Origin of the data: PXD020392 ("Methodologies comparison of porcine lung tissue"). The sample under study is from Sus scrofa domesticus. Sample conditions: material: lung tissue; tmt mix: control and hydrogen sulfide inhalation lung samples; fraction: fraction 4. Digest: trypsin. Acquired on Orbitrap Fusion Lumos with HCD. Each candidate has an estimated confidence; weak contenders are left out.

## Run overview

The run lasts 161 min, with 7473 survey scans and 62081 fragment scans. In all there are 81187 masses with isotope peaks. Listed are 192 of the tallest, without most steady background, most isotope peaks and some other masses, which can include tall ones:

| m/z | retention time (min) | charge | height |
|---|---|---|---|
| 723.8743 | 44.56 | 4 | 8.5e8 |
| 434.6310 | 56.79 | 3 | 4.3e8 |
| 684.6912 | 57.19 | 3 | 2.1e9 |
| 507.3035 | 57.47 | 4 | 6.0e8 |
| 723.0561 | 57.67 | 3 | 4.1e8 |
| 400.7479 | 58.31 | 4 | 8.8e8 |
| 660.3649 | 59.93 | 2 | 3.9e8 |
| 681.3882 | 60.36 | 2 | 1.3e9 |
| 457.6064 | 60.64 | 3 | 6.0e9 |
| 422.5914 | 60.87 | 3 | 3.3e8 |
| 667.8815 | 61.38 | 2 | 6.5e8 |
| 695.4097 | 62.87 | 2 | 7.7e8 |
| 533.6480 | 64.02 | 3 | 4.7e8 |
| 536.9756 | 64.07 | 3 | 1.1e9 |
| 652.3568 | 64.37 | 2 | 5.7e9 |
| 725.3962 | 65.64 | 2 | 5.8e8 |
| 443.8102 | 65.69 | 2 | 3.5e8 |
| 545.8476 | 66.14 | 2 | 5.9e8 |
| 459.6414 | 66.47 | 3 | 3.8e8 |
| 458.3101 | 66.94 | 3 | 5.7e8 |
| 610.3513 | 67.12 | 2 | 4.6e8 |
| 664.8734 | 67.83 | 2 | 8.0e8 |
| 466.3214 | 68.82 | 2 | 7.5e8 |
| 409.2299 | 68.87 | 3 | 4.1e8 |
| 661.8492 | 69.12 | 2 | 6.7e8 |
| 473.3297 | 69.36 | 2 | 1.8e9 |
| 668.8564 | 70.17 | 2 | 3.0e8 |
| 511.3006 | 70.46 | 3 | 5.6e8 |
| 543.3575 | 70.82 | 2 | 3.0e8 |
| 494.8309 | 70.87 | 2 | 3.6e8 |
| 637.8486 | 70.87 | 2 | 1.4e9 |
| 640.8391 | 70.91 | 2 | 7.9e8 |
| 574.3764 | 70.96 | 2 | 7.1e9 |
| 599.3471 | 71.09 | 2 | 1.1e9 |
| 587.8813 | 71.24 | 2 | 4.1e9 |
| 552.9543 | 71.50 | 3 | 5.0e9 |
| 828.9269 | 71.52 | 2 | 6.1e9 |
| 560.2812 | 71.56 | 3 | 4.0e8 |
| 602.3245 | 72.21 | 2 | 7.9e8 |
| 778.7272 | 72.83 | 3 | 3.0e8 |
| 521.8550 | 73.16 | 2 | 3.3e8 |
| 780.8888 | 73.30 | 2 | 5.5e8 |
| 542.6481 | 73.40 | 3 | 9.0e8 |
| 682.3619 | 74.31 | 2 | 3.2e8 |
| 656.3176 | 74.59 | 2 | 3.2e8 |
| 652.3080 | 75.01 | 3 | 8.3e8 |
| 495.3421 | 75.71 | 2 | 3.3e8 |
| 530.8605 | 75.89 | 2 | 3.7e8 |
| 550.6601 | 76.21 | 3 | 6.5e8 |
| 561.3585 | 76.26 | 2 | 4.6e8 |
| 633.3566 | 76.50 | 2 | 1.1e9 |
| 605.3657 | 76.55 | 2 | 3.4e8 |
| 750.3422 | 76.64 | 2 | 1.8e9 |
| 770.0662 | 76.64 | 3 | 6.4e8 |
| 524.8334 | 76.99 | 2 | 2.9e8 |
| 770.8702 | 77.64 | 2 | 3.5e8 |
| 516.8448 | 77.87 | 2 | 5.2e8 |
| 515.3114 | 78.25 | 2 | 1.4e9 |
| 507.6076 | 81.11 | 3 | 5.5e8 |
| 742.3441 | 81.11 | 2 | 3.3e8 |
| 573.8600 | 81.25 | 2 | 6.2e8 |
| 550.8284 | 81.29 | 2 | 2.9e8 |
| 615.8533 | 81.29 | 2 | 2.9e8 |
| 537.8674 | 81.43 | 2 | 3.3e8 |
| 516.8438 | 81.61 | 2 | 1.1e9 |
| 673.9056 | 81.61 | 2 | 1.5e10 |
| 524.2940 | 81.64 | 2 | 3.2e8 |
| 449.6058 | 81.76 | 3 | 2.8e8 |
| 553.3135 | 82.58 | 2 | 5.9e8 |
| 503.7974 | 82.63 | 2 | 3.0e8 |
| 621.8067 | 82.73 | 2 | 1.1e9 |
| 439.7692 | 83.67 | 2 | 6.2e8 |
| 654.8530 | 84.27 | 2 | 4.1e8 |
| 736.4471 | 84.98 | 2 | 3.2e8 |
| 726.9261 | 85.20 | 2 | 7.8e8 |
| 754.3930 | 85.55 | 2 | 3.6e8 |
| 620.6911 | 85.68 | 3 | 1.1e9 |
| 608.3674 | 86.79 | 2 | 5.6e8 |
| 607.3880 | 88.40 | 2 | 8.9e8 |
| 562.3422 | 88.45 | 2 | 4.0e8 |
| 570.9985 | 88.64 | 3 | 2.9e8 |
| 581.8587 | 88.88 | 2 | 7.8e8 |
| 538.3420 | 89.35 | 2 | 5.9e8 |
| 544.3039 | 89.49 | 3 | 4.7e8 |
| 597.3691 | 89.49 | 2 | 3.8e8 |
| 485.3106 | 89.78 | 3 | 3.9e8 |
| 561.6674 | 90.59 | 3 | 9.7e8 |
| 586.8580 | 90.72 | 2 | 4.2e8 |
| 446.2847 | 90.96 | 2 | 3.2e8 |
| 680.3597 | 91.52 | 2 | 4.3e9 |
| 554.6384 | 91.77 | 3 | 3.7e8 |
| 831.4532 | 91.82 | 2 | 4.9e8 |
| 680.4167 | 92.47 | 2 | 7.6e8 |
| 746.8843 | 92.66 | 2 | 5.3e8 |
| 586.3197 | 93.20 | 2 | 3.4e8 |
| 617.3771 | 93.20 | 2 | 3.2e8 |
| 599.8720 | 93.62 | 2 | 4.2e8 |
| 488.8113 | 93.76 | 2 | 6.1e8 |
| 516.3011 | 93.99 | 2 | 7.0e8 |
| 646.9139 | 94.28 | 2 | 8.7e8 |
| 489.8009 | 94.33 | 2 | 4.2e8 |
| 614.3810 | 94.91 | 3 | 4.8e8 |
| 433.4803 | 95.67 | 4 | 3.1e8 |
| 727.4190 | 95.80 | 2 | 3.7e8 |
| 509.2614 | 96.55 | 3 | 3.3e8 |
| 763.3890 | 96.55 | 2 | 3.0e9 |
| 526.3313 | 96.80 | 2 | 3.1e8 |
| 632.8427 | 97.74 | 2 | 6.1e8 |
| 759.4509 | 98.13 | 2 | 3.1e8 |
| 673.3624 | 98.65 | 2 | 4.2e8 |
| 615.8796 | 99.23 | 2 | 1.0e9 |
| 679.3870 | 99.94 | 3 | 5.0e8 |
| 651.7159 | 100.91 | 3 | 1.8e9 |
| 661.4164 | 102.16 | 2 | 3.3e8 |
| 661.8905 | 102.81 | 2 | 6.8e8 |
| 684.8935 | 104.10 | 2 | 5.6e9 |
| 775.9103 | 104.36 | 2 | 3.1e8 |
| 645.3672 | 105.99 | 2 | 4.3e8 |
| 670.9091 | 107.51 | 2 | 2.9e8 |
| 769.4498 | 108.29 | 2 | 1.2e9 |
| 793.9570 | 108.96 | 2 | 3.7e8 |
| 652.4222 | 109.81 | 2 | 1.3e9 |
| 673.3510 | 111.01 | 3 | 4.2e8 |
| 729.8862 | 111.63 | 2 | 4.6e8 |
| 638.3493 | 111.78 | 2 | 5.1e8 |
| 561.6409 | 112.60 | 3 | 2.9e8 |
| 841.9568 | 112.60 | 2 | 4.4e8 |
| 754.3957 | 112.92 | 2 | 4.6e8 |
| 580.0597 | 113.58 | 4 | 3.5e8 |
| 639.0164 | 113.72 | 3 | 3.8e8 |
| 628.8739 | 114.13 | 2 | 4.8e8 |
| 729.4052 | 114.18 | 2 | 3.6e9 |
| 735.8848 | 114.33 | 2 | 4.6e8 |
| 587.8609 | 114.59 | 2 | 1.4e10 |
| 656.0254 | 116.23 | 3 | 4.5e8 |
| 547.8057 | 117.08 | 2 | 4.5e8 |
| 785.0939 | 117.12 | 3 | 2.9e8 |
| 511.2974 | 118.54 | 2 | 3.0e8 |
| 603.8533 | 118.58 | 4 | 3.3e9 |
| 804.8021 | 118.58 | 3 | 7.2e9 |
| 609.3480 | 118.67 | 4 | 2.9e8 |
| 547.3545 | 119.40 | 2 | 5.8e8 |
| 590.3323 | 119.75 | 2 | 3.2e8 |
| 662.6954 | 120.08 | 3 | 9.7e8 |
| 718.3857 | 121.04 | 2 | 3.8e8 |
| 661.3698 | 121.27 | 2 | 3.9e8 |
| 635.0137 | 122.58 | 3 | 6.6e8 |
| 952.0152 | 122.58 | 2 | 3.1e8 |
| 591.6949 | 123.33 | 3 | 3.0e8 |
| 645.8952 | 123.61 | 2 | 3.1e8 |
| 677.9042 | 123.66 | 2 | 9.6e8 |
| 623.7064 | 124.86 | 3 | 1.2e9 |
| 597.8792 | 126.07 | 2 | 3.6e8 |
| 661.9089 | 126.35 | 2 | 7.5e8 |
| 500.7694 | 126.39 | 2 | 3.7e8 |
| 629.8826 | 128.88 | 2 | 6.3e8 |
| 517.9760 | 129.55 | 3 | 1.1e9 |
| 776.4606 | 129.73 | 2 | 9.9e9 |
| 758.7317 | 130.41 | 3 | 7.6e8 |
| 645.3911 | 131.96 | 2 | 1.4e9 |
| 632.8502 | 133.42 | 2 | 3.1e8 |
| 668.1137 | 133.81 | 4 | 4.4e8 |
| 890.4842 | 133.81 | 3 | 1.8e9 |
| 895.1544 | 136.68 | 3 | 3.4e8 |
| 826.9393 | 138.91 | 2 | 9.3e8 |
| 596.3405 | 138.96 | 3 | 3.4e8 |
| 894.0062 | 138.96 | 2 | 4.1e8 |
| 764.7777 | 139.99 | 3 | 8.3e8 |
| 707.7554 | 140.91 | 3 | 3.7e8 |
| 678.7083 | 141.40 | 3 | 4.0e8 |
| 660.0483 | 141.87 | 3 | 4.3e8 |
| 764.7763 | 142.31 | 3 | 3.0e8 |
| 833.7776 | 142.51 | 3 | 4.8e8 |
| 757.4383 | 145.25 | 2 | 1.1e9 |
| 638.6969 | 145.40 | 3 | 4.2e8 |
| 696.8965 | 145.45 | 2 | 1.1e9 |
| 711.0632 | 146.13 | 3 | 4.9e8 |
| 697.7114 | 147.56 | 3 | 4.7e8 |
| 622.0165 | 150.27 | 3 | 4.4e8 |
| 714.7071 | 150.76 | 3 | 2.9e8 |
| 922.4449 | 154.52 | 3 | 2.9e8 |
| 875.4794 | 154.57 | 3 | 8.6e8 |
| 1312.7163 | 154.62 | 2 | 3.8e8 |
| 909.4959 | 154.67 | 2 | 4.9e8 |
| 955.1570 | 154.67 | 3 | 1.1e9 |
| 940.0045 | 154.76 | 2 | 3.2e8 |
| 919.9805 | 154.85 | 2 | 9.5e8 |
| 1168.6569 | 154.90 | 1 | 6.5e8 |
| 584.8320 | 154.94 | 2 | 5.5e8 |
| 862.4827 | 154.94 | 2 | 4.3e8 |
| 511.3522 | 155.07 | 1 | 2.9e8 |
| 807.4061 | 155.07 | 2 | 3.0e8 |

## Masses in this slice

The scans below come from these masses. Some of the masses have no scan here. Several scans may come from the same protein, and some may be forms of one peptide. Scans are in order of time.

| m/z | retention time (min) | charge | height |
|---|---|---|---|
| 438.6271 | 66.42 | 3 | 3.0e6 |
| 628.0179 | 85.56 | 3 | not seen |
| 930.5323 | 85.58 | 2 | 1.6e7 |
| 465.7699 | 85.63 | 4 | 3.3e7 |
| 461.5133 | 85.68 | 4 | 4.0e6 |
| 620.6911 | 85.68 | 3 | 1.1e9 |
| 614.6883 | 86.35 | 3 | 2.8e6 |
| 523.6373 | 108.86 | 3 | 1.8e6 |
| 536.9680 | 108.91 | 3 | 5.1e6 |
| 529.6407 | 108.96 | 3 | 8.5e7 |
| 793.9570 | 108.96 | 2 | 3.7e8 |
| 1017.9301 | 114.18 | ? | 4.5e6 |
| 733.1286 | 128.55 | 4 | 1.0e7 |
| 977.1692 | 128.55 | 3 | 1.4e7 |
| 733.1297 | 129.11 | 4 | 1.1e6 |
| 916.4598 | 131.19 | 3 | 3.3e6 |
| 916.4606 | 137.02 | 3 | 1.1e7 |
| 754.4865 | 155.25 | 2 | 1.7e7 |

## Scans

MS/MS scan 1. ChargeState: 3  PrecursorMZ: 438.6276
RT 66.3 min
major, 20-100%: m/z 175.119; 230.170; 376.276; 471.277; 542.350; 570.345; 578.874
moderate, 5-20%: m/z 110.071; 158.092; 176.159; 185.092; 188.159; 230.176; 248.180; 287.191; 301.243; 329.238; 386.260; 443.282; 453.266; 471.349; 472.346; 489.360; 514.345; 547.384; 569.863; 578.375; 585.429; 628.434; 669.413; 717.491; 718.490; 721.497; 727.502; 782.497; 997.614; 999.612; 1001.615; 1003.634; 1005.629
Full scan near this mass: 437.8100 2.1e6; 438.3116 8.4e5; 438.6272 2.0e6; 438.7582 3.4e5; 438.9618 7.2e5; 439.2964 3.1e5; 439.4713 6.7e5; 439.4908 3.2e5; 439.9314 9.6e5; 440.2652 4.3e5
Plausible peptides:
#1 [+229.1629]-GPSVVLK[+229.1629]R - high
From: Collagen alpha-3(VI) chain (COL6A3, A0A8D0XST9)
Labelled peaks:
- 175.12: y1
- 514.35: y7++
- 287.19: b1
- 471.28: b3
- 570.35: b4
- 669.41: b5
- 782.50: b6
- 158.09: y1-NH3
- 628.43: y3-NH3
- 727.50: y4-NH3
- 453.27: b3-H2O
- 443.28: a3
- 542.35: a4
- 230.17: intact tag

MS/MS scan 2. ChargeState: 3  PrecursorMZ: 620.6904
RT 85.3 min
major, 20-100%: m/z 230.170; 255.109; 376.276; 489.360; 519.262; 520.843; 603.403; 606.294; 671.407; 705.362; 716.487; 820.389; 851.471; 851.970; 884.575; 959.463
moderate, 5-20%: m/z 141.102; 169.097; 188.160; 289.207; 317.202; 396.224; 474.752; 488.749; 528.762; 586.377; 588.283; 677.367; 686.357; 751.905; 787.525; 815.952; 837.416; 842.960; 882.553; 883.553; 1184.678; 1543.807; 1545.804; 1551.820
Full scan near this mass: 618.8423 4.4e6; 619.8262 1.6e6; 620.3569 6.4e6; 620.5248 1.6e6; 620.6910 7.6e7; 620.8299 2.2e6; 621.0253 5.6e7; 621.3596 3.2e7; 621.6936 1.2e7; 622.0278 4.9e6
Plausible peptides:
#1 [+229.1629]-SSDSVDRPALNLK[+229.1629] - high
From: Collagen alpha-3(VI) chain (COL6A3, A0A8D0XST9)
Labelled peaks:
- 376.28: y1
- 489.36: y2
- 603.40: y3
- 716.49: y4
- 787.53: y5
- 884.58: y6
- 520.84: y7++
- 671.41: y10++
- 317.20: b1
- 519.26: b3
- 606.29: b4
- 705.36: b5
- 820.39: b6
- 488.75: b7++
- 686.36: b11++
- 586.38: y3-NH3
- 588.28: b4-H2O
- 959.46: b7-NH3
- 528.76: b8-NH3++
- 289.21: a1
- 677.37: a5
- 141.10: internal PA-CO
- 169.10: internal PA
- 396.22: internal PALN
- 230.17: intact tag

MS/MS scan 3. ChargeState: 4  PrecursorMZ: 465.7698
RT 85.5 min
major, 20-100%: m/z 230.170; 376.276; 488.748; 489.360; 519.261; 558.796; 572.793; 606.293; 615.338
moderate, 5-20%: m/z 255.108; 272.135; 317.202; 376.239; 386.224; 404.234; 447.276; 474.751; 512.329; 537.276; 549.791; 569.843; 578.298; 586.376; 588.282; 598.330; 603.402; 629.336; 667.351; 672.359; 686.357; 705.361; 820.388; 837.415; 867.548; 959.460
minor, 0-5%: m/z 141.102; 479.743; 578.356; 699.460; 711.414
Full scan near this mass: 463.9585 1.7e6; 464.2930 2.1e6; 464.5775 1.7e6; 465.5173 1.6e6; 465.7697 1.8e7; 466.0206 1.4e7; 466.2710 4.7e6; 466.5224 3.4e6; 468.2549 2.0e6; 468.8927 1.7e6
The same neutral mass as scan 2, at another charge and at about the same time. Shared peaks include that scan's b4, b5, b6, b7++, b11++, y1, y2 and y3.
Plausible peptides:
#1 [+229.1629]-SSDSVDRPALNLK[+229.1629] - high
From: Collagen alpha-3(VI) chain (COL6A3, A0A8D0XST9)
Labelled peaks:
- 376.28: y1
- 489.36: y2
- 603.40: y3
- 578.36: y8++
- 317.20: b1
- 404.23: b2
- 519.26: b3
- 606.29: b4
- 705.36: b5
- 820.39: b6
- 488.75: b7++
- 537.28: b8++
- 572.79: b9++
- 629.34: b10++
- 686.36: b11++
- 586.38: y3-NH3
- 699.46: y4-NH3
- 867.55: y6-NH3
- 512.33: y7-NH3++
- 569.84: y8-NH3++
- 386.22: b2-H2O
- 588.28: b4-H2O
- 959.46: b7-NH3
- 479.74: b7-H2O++
- 376.24: a2
- 578.30: a4
- 272.14: internal DR
- 230.17: intact tag

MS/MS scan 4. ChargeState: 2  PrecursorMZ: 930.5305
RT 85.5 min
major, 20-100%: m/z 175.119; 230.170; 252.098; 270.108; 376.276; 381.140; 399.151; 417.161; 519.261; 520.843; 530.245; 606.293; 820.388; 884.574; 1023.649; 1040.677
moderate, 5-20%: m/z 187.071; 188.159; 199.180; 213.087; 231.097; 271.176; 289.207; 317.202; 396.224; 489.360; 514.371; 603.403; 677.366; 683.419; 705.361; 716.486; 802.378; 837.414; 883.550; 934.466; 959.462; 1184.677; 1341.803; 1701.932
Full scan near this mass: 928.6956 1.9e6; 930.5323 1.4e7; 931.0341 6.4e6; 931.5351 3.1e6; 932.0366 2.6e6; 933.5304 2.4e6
Same neutral mass as scan 2, in a different charge state and at about the same time. Recurring here: scan 2's b5, b6, y1, y2, y3, y4, y6 and y7++.
Plausible peptides:
#1 [+229.1629]-SSDSVDRPALNLK[+229.1629] - high
From: Collagen alpha-3(VI) chain (COL6A3, A0A8D0XST9)
Labelled peaks:
- 376.28: y1
- 489.36: y2
- 603.40: y3
- 716.49: y4
- 884.57: y6
- 1040.68: y7
- 520.84: y7++
- 1341.80: y10
- 317.20: b1
- 519.26: b3
- 606.29: b4
- 705.36: b5
- 820.39: b6
- 1023.65: y7-NH3
- 802.38: b6-H2O
- 959.46: b7-NH3
- 289.21: a1
- 677.37: a5
- 396.22: internal PALN
- 417.16: internal DSVD
- 230.17: intact tag

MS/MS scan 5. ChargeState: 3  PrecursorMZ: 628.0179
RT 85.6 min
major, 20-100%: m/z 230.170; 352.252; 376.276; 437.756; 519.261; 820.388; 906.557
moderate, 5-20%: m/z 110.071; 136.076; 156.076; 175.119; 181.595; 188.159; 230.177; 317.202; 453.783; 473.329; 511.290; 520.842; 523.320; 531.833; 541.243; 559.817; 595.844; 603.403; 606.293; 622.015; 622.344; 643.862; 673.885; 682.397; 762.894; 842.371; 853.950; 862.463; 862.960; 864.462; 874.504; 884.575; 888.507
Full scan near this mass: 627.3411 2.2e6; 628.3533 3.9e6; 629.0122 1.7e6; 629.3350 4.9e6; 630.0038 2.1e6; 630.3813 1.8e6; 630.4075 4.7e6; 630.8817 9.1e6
Against scan 3, the neutral mass is about 21.98 Da heavier. Recurring here: scan 3's b1, b3, b4, y1 and y3. Moved by the same mass: scan 3's b6 to 842.37.
Plausible peptides:
#1 [+229.1629]-SSDSVDRPALNLK[+229.1629], carrying a sodium ion in place of a proton (+21.982 Da) at an undetermined site - fairly high
From: Collagen alpha-3(VI) chain (COL6A3, A0A8D0XST9)
Labelled peaks:
- 376.28: y1
- 603.40: y3
- 884.58: y6
- 520.84: y7++
- 682.40: y10++
- 317.20: b1
- 519.26: b3
- 606.29: b4
- 842.37: b6
- 673.89: y10-NH3++
- 622.02: p-H2O+++
- 622.34: p-NH3+++
- 230.17: intact tag

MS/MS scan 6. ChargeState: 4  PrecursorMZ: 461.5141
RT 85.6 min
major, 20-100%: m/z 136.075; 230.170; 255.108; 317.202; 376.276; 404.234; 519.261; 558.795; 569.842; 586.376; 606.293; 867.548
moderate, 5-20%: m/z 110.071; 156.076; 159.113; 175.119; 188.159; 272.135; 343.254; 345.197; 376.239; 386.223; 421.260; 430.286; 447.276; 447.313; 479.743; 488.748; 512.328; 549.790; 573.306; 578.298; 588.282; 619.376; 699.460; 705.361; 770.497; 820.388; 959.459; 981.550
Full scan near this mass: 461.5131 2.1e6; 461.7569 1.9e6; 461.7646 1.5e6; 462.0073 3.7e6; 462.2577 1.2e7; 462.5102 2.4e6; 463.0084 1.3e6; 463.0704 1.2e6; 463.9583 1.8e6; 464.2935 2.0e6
Relative to scan 4, this peptide measures about 17.02 Da lighter. Shared peaks include scan 4's b1, b3, b4, b5, b6 and y1. Moved by the same mass, divided by the ion's charge: that scan's y3 to 586.38, y4 to 699.46, y6 to 867.55, y7++ to 512.33.
Plausible peptides:
#1 [+229.1629]-SSDSVDRPALN[-17.0265]LK[+229.1629] - medium
From: Collagen alpha-3(VI) chain (COL6A3, A0A8D0XST9), if the peptide is right
Labelled peaks:
- 376.28: y1
- 586.38: y3
- 699.46: y4
- 770.50: y5
- 867.55: y6
- 512.33: y7++
- 569.84: y8++
- 619.38: y9++
- 317.20: b1
- 404.23: b2
- 519.26: b3
- 606.29: b4
- 705.36: b5
- 820.39: b6
- 488.75: b7++
- 386.22: b2-H2O
- 588.28: b4-H2O
- 959.46: b7-NH3
- 479.74: b7-H2O++
- 376.24: a2
- 578.30: a4
- 272.14: internal DR
- 230.17: intact tag

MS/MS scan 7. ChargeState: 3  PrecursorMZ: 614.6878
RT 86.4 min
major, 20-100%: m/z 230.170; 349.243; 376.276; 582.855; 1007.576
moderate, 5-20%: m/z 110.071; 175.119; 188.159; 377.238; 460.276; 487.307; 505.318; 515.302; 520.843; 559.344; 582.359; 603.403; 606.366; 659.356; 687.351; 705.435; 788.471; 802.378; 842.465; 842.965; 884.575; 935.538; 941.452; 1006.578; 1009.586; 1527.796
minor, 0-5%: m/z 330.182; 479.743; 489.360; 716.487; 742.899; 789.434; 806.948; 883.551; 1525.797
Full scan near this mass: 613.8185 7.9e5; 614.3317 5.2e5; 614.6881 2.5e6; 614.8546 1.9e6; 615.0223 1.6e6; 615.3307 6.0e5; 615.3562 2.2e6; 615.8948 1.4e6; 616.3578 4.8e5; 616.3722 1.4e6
Plausible peptides:
#1 [+229.1629]-S[-18.0106]SDSVDRPALNLK[+229.1629] - very low
#2 [+229.1629]-SSDS[-18.0106]VDRPALNLK[+229.1629] - very low
#3 [+229.1629]-SS[-18.0106]DSVDRPALNLK[+229.1629] - very low
#4 [+229.1629]-SSD[-18.0106]SVDRPALNLK[+229.1629] - very low
From: Collagen alpha-3(VI) chain (COL6A3, A0A8D0XST9), if the peptide is right
Labelled peaks, assuming the first:
- 376.28: y1
- 489.36: y2
- 603.40: y3
- 716.49: y4
- 884.58: y6
- 520.84: y7++
- 687.35: b5
- 802.38: b6
- 479.74: b7++
- 941.45: b7-NH3
- 659.36: a5
- 230.17: intact tag

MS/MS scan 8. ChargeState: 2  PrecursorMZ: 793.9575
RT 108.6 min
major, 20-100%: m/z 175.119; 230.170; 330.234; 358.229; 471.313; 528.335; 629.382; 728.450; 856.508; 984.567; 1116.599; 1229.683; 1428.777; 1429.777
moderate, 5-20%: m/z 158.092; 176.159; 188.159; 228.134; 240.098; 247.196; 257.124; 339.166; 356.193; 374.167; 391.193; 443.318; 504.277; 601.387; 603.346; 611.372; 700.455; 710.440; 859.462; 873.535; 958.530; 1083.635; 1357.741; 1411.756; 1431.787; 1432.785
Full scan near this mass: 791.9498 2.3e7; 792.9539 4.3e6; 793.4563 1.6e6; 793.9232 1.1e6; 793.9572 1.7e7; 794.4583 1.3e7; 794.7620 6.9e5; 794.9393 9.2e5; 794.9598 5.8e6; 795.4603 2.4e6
Plausible peptides:
#1 [+229.1629]-QLGTVQQVISER - high
From: Collagen alpha-3(VI) chain (COL6A3, A0A8D0XST9)
Labelled peaks:
- 175.12: y1
- 391.19: y3
- 504.28: y4
- 603.35: y5
- 859.46: y7
- 958.53: y8
- 1116.60: y10
- 1229.68: y11
- 358.23: b1
- 471.31: b2
- 528.34: b3
- 629.38: b4
- 728.45: b5
- 856.51: b6
- 984.57: b7
- 1083.64: b8
- 158.09: y1-NH3
- 374.17: y3-NH3
- 611.37: b4-H2O
- 710.44: b5-H2O
- 330.23: a1
- 443.32: a2
- 601.39: a4
- 700.46: a5
- 228.13: internal VQ
- 257.12: internal QQ
- 356.19: internal VQQ
- 230.17: intact tag

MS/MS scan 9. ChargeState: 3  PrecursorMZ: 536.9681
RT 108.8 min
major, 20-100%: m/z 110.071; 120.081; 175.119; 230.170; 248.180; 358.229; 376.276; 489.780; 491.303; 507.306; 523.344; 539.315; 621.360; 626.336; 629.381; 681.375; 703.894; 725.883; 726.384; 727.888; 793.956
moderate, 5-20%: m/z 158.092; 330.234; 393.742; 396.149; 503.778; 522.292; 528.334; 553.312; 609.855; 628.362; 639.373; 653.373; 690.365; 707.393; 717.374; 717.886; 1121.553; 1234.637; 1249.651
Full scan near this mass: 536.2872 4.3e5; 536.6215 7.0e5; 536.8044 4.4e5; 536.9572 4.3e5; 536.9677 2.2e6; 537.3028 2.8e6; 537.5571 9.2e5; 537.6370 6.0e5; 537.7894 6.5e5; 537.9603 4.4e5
Plausible peptides:
#1 [+229.1629]-QLGTVQQVISER + a sodium ion in place of a proton (+21.982 Da) (site open) - very low
From: Collagen alpha-3(VI) chain (COL6A3, A0A8D0XST9), if the peptide is right
Labelled peaks:
- 175.12: y1
- 626.34: y11++
- 358.23: b1
- 528.33: b3
- 629.38: b4
- 158.09: y1-NH3
- 396.15: y3-NH3
- 1121.55: y10-NH3
- 1234.64: y11-NH3
- 330.23: a1
- 230.17: intact tag

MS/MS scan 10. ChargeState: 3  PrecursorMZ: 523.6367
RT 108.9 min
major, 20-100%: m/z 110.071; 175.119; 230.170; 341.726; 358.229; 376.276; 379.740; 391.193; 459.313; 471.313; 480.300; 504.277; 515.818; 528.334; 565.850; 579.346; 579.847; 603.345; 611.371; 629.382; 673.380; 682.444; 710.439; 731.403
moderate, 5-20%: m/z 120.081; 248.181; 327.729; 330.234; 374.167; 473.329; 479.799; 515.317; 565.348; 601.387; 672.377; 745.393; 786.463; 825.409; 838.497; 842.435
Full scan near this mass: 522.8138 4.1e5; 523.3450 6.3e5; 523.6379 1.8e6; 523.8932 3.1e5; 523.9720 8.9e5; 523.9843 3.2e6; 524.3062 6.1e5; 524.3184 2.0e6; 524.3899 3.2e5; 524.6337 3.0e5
Compared with scan 8, the neutral mass is about 18.01 Da lighter. The peaks in common include scan 8's b1, b2, b3, y1, y3, y4 and y5. Moved by the same mass: scan 8's b4 to 611.37, b5 to 710.44, b6 to 838.50.
Plausible peptides:
#1 [+229.1629]-QLGT[-18.0106]VQQVISER - low
From: Collagen alpha-3(VI) chain (COL6A3, A0A8D0XST9), if the peptide is right
Labelled peaks:
- 175.12: y1
- 391.19: y3
- 504.28: y4
- 603.35: y5
- 731.40: y6
- 358.23: b1
- 471.31: b2
- 528.33: b3
- 611.37: b4
- 710.44: b5
- 838.50: b6
- 374.17: y3-NH3
- 842.44: y7-NH3
- 330.23: a1
- 682.44: a5
- 230.17: intact tag

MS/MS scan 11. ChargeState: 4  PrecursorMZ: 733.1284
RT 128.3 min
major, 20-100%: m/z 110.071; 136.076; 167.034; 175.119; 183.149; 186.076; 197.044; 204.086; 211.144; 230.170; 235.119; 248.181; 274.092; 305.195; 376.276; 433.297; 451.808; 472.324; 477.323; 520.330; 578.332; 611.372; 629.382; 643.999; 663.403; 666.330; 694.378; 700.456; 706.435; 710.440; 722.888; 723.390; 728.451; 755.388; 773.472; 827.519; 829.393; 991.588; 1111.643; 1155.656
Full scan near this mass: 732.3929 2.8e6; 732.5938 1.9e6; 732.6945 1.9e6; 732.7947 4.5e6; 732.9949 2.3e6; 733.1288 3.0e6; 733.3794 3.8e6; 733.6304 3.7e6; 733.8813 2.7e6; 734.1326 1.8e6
Plausible peptides:
#1 [+229.1629]-LQASVVPPTSPGVSGK[+229.1629], carrying O-linked sugar of composition HexNAc1Hex1NeuAc2 (+947.323 Da) at an undetermined site - fairly high
From: Collagen alpha-3(VI) chain (COL6A3, A0A8D0XST9)
Labelled peaks:
- 376.28: y1
- 433.30: y2
- 520.33: y3
- 773.47: y6
- 1155.66: y10
- 578.33: y10++
- 629.38: b4
- 728.45: b5
- 827.52: b6
- 611.37: b4-H2O
- 710.44: b5-H2O
- 700.46: a5
- 186.08: HexNAc-H2O oxonium
- 204.09: HexNAc oxonium
- 274.09: NeuAc-H2O oxonium
- 991.59: Y0++
- 230.17: intact tag

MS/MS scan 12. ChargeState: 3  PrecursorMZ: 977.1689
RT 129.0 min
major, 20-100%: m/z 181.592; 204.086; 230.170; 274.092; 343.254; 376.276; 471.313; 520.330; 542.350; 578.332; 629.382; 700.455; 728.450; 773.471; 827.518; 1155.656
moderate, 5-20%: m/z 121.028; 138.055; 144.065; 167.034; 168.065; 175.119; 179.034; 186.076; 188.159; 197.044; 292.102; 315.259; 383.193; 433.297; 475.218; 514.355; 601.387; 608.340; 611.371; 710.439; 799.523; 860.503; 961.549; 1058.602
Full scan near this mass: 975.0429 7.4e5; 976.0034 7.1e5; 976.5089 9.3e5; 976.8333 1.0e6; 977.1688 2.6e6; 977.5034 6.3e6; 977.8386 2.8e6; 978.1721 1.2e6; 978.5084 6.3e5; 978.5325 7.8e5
Plausible peptides: no reliable match

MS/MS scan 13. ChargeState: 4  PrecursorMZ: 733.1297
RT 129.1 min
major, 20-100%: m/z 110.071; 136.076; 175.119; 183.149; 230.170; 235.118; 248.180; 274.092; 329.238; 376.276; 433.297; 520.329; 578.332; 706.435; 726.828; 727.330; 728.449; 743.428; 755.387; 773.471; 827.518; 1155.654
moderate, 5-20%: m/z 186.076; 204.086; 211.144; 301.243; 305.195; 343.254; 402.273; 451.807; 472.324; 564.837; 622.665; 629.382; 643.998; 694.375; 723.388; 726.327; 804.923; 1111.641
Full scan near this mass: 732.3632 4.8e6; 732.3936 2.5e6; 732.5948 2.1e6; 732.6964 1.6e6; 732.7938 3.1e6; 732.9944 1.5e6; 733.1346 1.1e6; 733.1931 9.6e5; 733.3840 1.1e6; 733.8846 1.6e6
Plausible peptides: no peptide assigned

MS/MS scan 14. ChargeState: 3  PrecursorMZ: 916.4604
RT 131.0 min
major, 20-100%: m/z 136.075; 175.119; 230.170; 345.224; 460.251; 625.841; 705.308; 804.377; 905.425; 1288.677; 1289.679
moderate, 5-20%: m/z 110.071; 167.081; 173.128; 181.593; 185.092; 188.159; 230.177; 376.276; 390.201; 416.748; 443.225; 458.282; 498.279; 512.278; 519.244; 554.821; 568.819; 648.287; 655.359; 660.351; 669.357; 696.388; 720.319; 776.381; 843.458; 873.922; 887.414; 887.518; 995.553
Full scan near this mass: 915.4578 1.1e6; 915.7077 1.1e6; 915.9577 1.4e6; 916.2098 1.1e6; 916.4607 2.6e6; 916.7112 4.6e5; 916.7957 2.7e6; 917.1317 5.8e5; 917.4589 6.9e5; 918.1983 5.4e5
Plausible peptides:
#1 [+229.1629]-TRPEFYLNSYMDQQSVVN[+0.9840]AVR - fairly high
From: Collagen alpha-3(VI) chain (COL6A3, A0A8D0XST9)
Labelled peaks:
- 175.12: y1
- 345.22: y3
- 460.25: y4
- 512.28: b6++
- 568.82: b7++
- 625.84: b8++
- 669.36: b9++
- 873.92: b12++
- 443.23: y4-NH3
- 696.39: b4-NH3
- 843.46: b5-NH3
- 660.35: b9-H2O++
- 136.08: immonium Y
- 230.17: intact tag

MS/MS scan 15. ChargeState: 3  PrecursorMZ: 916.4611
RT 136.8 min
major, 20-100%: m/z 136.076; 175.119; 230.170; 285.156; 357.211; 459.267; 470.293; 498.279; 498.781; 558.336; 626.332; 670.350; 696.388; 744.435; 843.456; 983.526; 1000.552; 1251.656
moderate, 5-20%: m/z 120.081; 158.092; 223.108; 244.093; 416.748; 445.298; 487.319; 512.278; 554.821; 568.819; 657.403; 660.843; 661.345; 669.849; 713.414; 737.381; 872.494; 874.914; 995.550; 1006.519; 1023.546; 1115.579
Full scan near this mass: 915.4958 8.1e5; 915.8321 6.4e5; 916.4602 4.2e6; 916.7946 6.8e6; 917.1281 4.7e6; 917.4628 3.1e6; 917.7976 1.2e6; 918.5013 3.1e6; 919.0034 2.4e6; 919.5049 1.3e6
Same precursor as scan 14, but 6 min later. A modification may sit on another residue here, which would move the fragments between the two sites. Recurring here: scan 14's b6++, b7++ and y1.
Plausible peptides:
#1 [+229.1629]-TRPEFYLN[+0.9840]SYMDQQSVVNAVR - high
From: Collagen alpha-3(VI) chain (COL6A3, A0A8D0XST9)
Labelled peaks:
- 175.12: y1
- 459.27: y4
- 558.34: y5
- 657.40: y6
- 744.44: y7
- 872.49: y8
- 1000.55: y9
- 1115.58: y10
- 487.32: b2
- 713.41: b4
- 357.21: b4++
- 1023.55: b6
- 512.28: b6++
- 568.82: b7++
- 1251.66: b8
- 626.33: b8++
- 669.85: b9++
- 158.09: y1-NH3
- 983.53: y9-NH3
- 470.29: b2-NH3
- 696.39: b4-NH3
- 843.46: b5-NH3
- 1006.52: b6-NH3
- 660.84: b9-H2O++
- 995.55: a6
- 244.09: internal DQ
- 285.16: internal VNA
- 120.08: immonium F
- 136.08: immonium Y
- 230.17: intact tag
- 661.35: b9-H2O++ M+1
- 670.35: b9++ M+1

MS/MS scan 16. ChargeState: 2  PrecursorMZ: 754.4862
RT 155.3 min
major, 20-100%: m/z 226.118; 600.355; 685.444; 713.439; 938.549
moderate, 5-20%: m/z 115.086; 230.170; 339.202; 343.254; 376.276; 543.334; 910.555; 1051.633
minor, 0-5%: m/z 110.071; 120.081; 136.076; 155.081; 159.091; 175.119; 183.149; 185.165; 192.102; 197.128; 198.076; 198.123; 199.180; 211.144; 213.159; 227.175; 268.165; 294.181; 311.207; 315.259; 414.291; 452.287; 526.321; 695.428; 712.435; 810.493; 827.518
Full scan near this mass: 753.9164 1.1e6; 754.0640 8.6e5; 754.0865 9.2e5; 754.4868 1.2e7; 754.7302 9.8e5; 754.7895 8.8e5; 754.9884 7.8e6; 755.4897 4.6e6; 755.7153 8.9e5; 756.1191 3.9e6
Plausible peptides:
#1 [+229.1629]-IAEGIPQLLIVL - high
From: Collagen alpha-3(VI) chain (COL6A3, A0A8D0XST9)
Labelled peaks:
- 343.25: b1
- 414.29: b2
- 543.33: b3
- 600.36: b4
- 713.44: b5
- 810.49: b6
- 938.55: b7
- 1051.63: b8
- 213.16: y2-H2O
- 695.43: b5-H2O
- 315.26: a1
- 685.44: a5
- 910.56: a7
- 183.15: internal IP-CO
- 198.12: internal PQ-CO
- 199.18: internal LL-CO
- 211.14: internal IP
- 226.12: internal PQ
- 227.18: internal LL
- 268.17: internal GIP
- 339.20: internal IPQ
- 452.29: internal IPQL
- 230.17: intact tag

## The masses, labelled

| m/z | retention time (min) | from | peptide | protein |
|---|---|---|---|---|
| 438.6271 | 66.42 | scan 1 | [+229.1629]-GPSVVLK[+229.1629]R | COL6A3 |
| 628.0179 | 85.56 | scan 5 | [+229.1629]-SSDSVDRPALNLK[+229.1629] plus a sodium ion in place of a proton (+21.982 Da), site not determined | COL6A3 |
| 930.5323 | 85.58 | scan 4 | [+229.1629]-SSDSVDRPALNLK[+229.1629] | COL6A3 |
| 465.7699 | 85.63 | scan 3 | [+229.1629]-SSDSVDRPALNLK[+229.1629] | COL6A3 |
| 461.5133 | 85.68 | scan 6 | [+229.1629]-SSDSVDRPALN[-17.0265]LK[+229.1629] (uncertain) | COL6A3, if the peptide is right |
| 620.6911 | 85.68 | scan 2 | [+229.1629]-SSDSVDRPALNLK[+229.1629] | COL6A3 |
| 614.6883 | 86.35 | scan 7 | [+229.1629]-S[-18.0106]SDSVDRPALNLK[+229.1629] (only a guess) | COL6A3, if the peptide is right |
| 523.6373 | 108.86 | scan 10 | [+229.1629]-QLGT[-18.0106]VQQVISER (uncertain) | COL6A3, if the peptide is right |
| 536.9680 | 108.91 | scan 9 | [+229.1629]-QLGTVQQVISER with a sodium ion in place of a proton (+21.982 Da) (unlocalised) (only a guess) | COL6A3, if the peptide is right |
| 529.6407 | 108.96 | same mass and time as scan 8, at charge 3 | [+229.1629]-QLGTVQQVISER | COL6A3 |
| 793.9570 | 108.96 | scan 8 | [+229.1629]-QLGTVQQVISER | COL6A3 |
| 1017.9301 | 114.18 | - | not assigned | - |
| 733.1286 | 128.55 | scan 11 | [+229.1629]-LQASVVPPTSPGVSGK[+229.1629], carrying O-linked sugar of composition HexNAc1Hex1NeuAc2 (+947.323 Da) at an undetermined site | COL6A3 |
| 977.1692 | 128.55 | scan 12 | not assigned | - |
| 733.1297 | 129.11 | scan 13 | not assigned | - |
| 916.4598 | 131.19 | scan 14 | [+229.1629]-TRPEFYLNSYMDQQSVVN[+0.9840]AVR | COL6A3 |
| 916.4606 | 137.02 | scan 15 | [+229.1629]-TRPEFYLN[+0.9840]SYMDQQSVVNAVR | COL6A3 |
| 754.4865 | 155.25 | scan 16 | [+229.1629]-IAEGIPQLLIVL | COL6A3 |

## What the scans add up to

- Scans 1, 2, 3, 4, 5, 8, 11, 14, 15 and 16: 6 peptides of Collagen alpha-3(VI) chain (COL6A3, A0A8D0XST9). These scans cover residues 951-963, 1075-1095, 1127-1138, 1149-1156, 1192-1203 and 1215-1230 of its 3191 residues. Scans 6, 7, 9 and 10 may belong here too.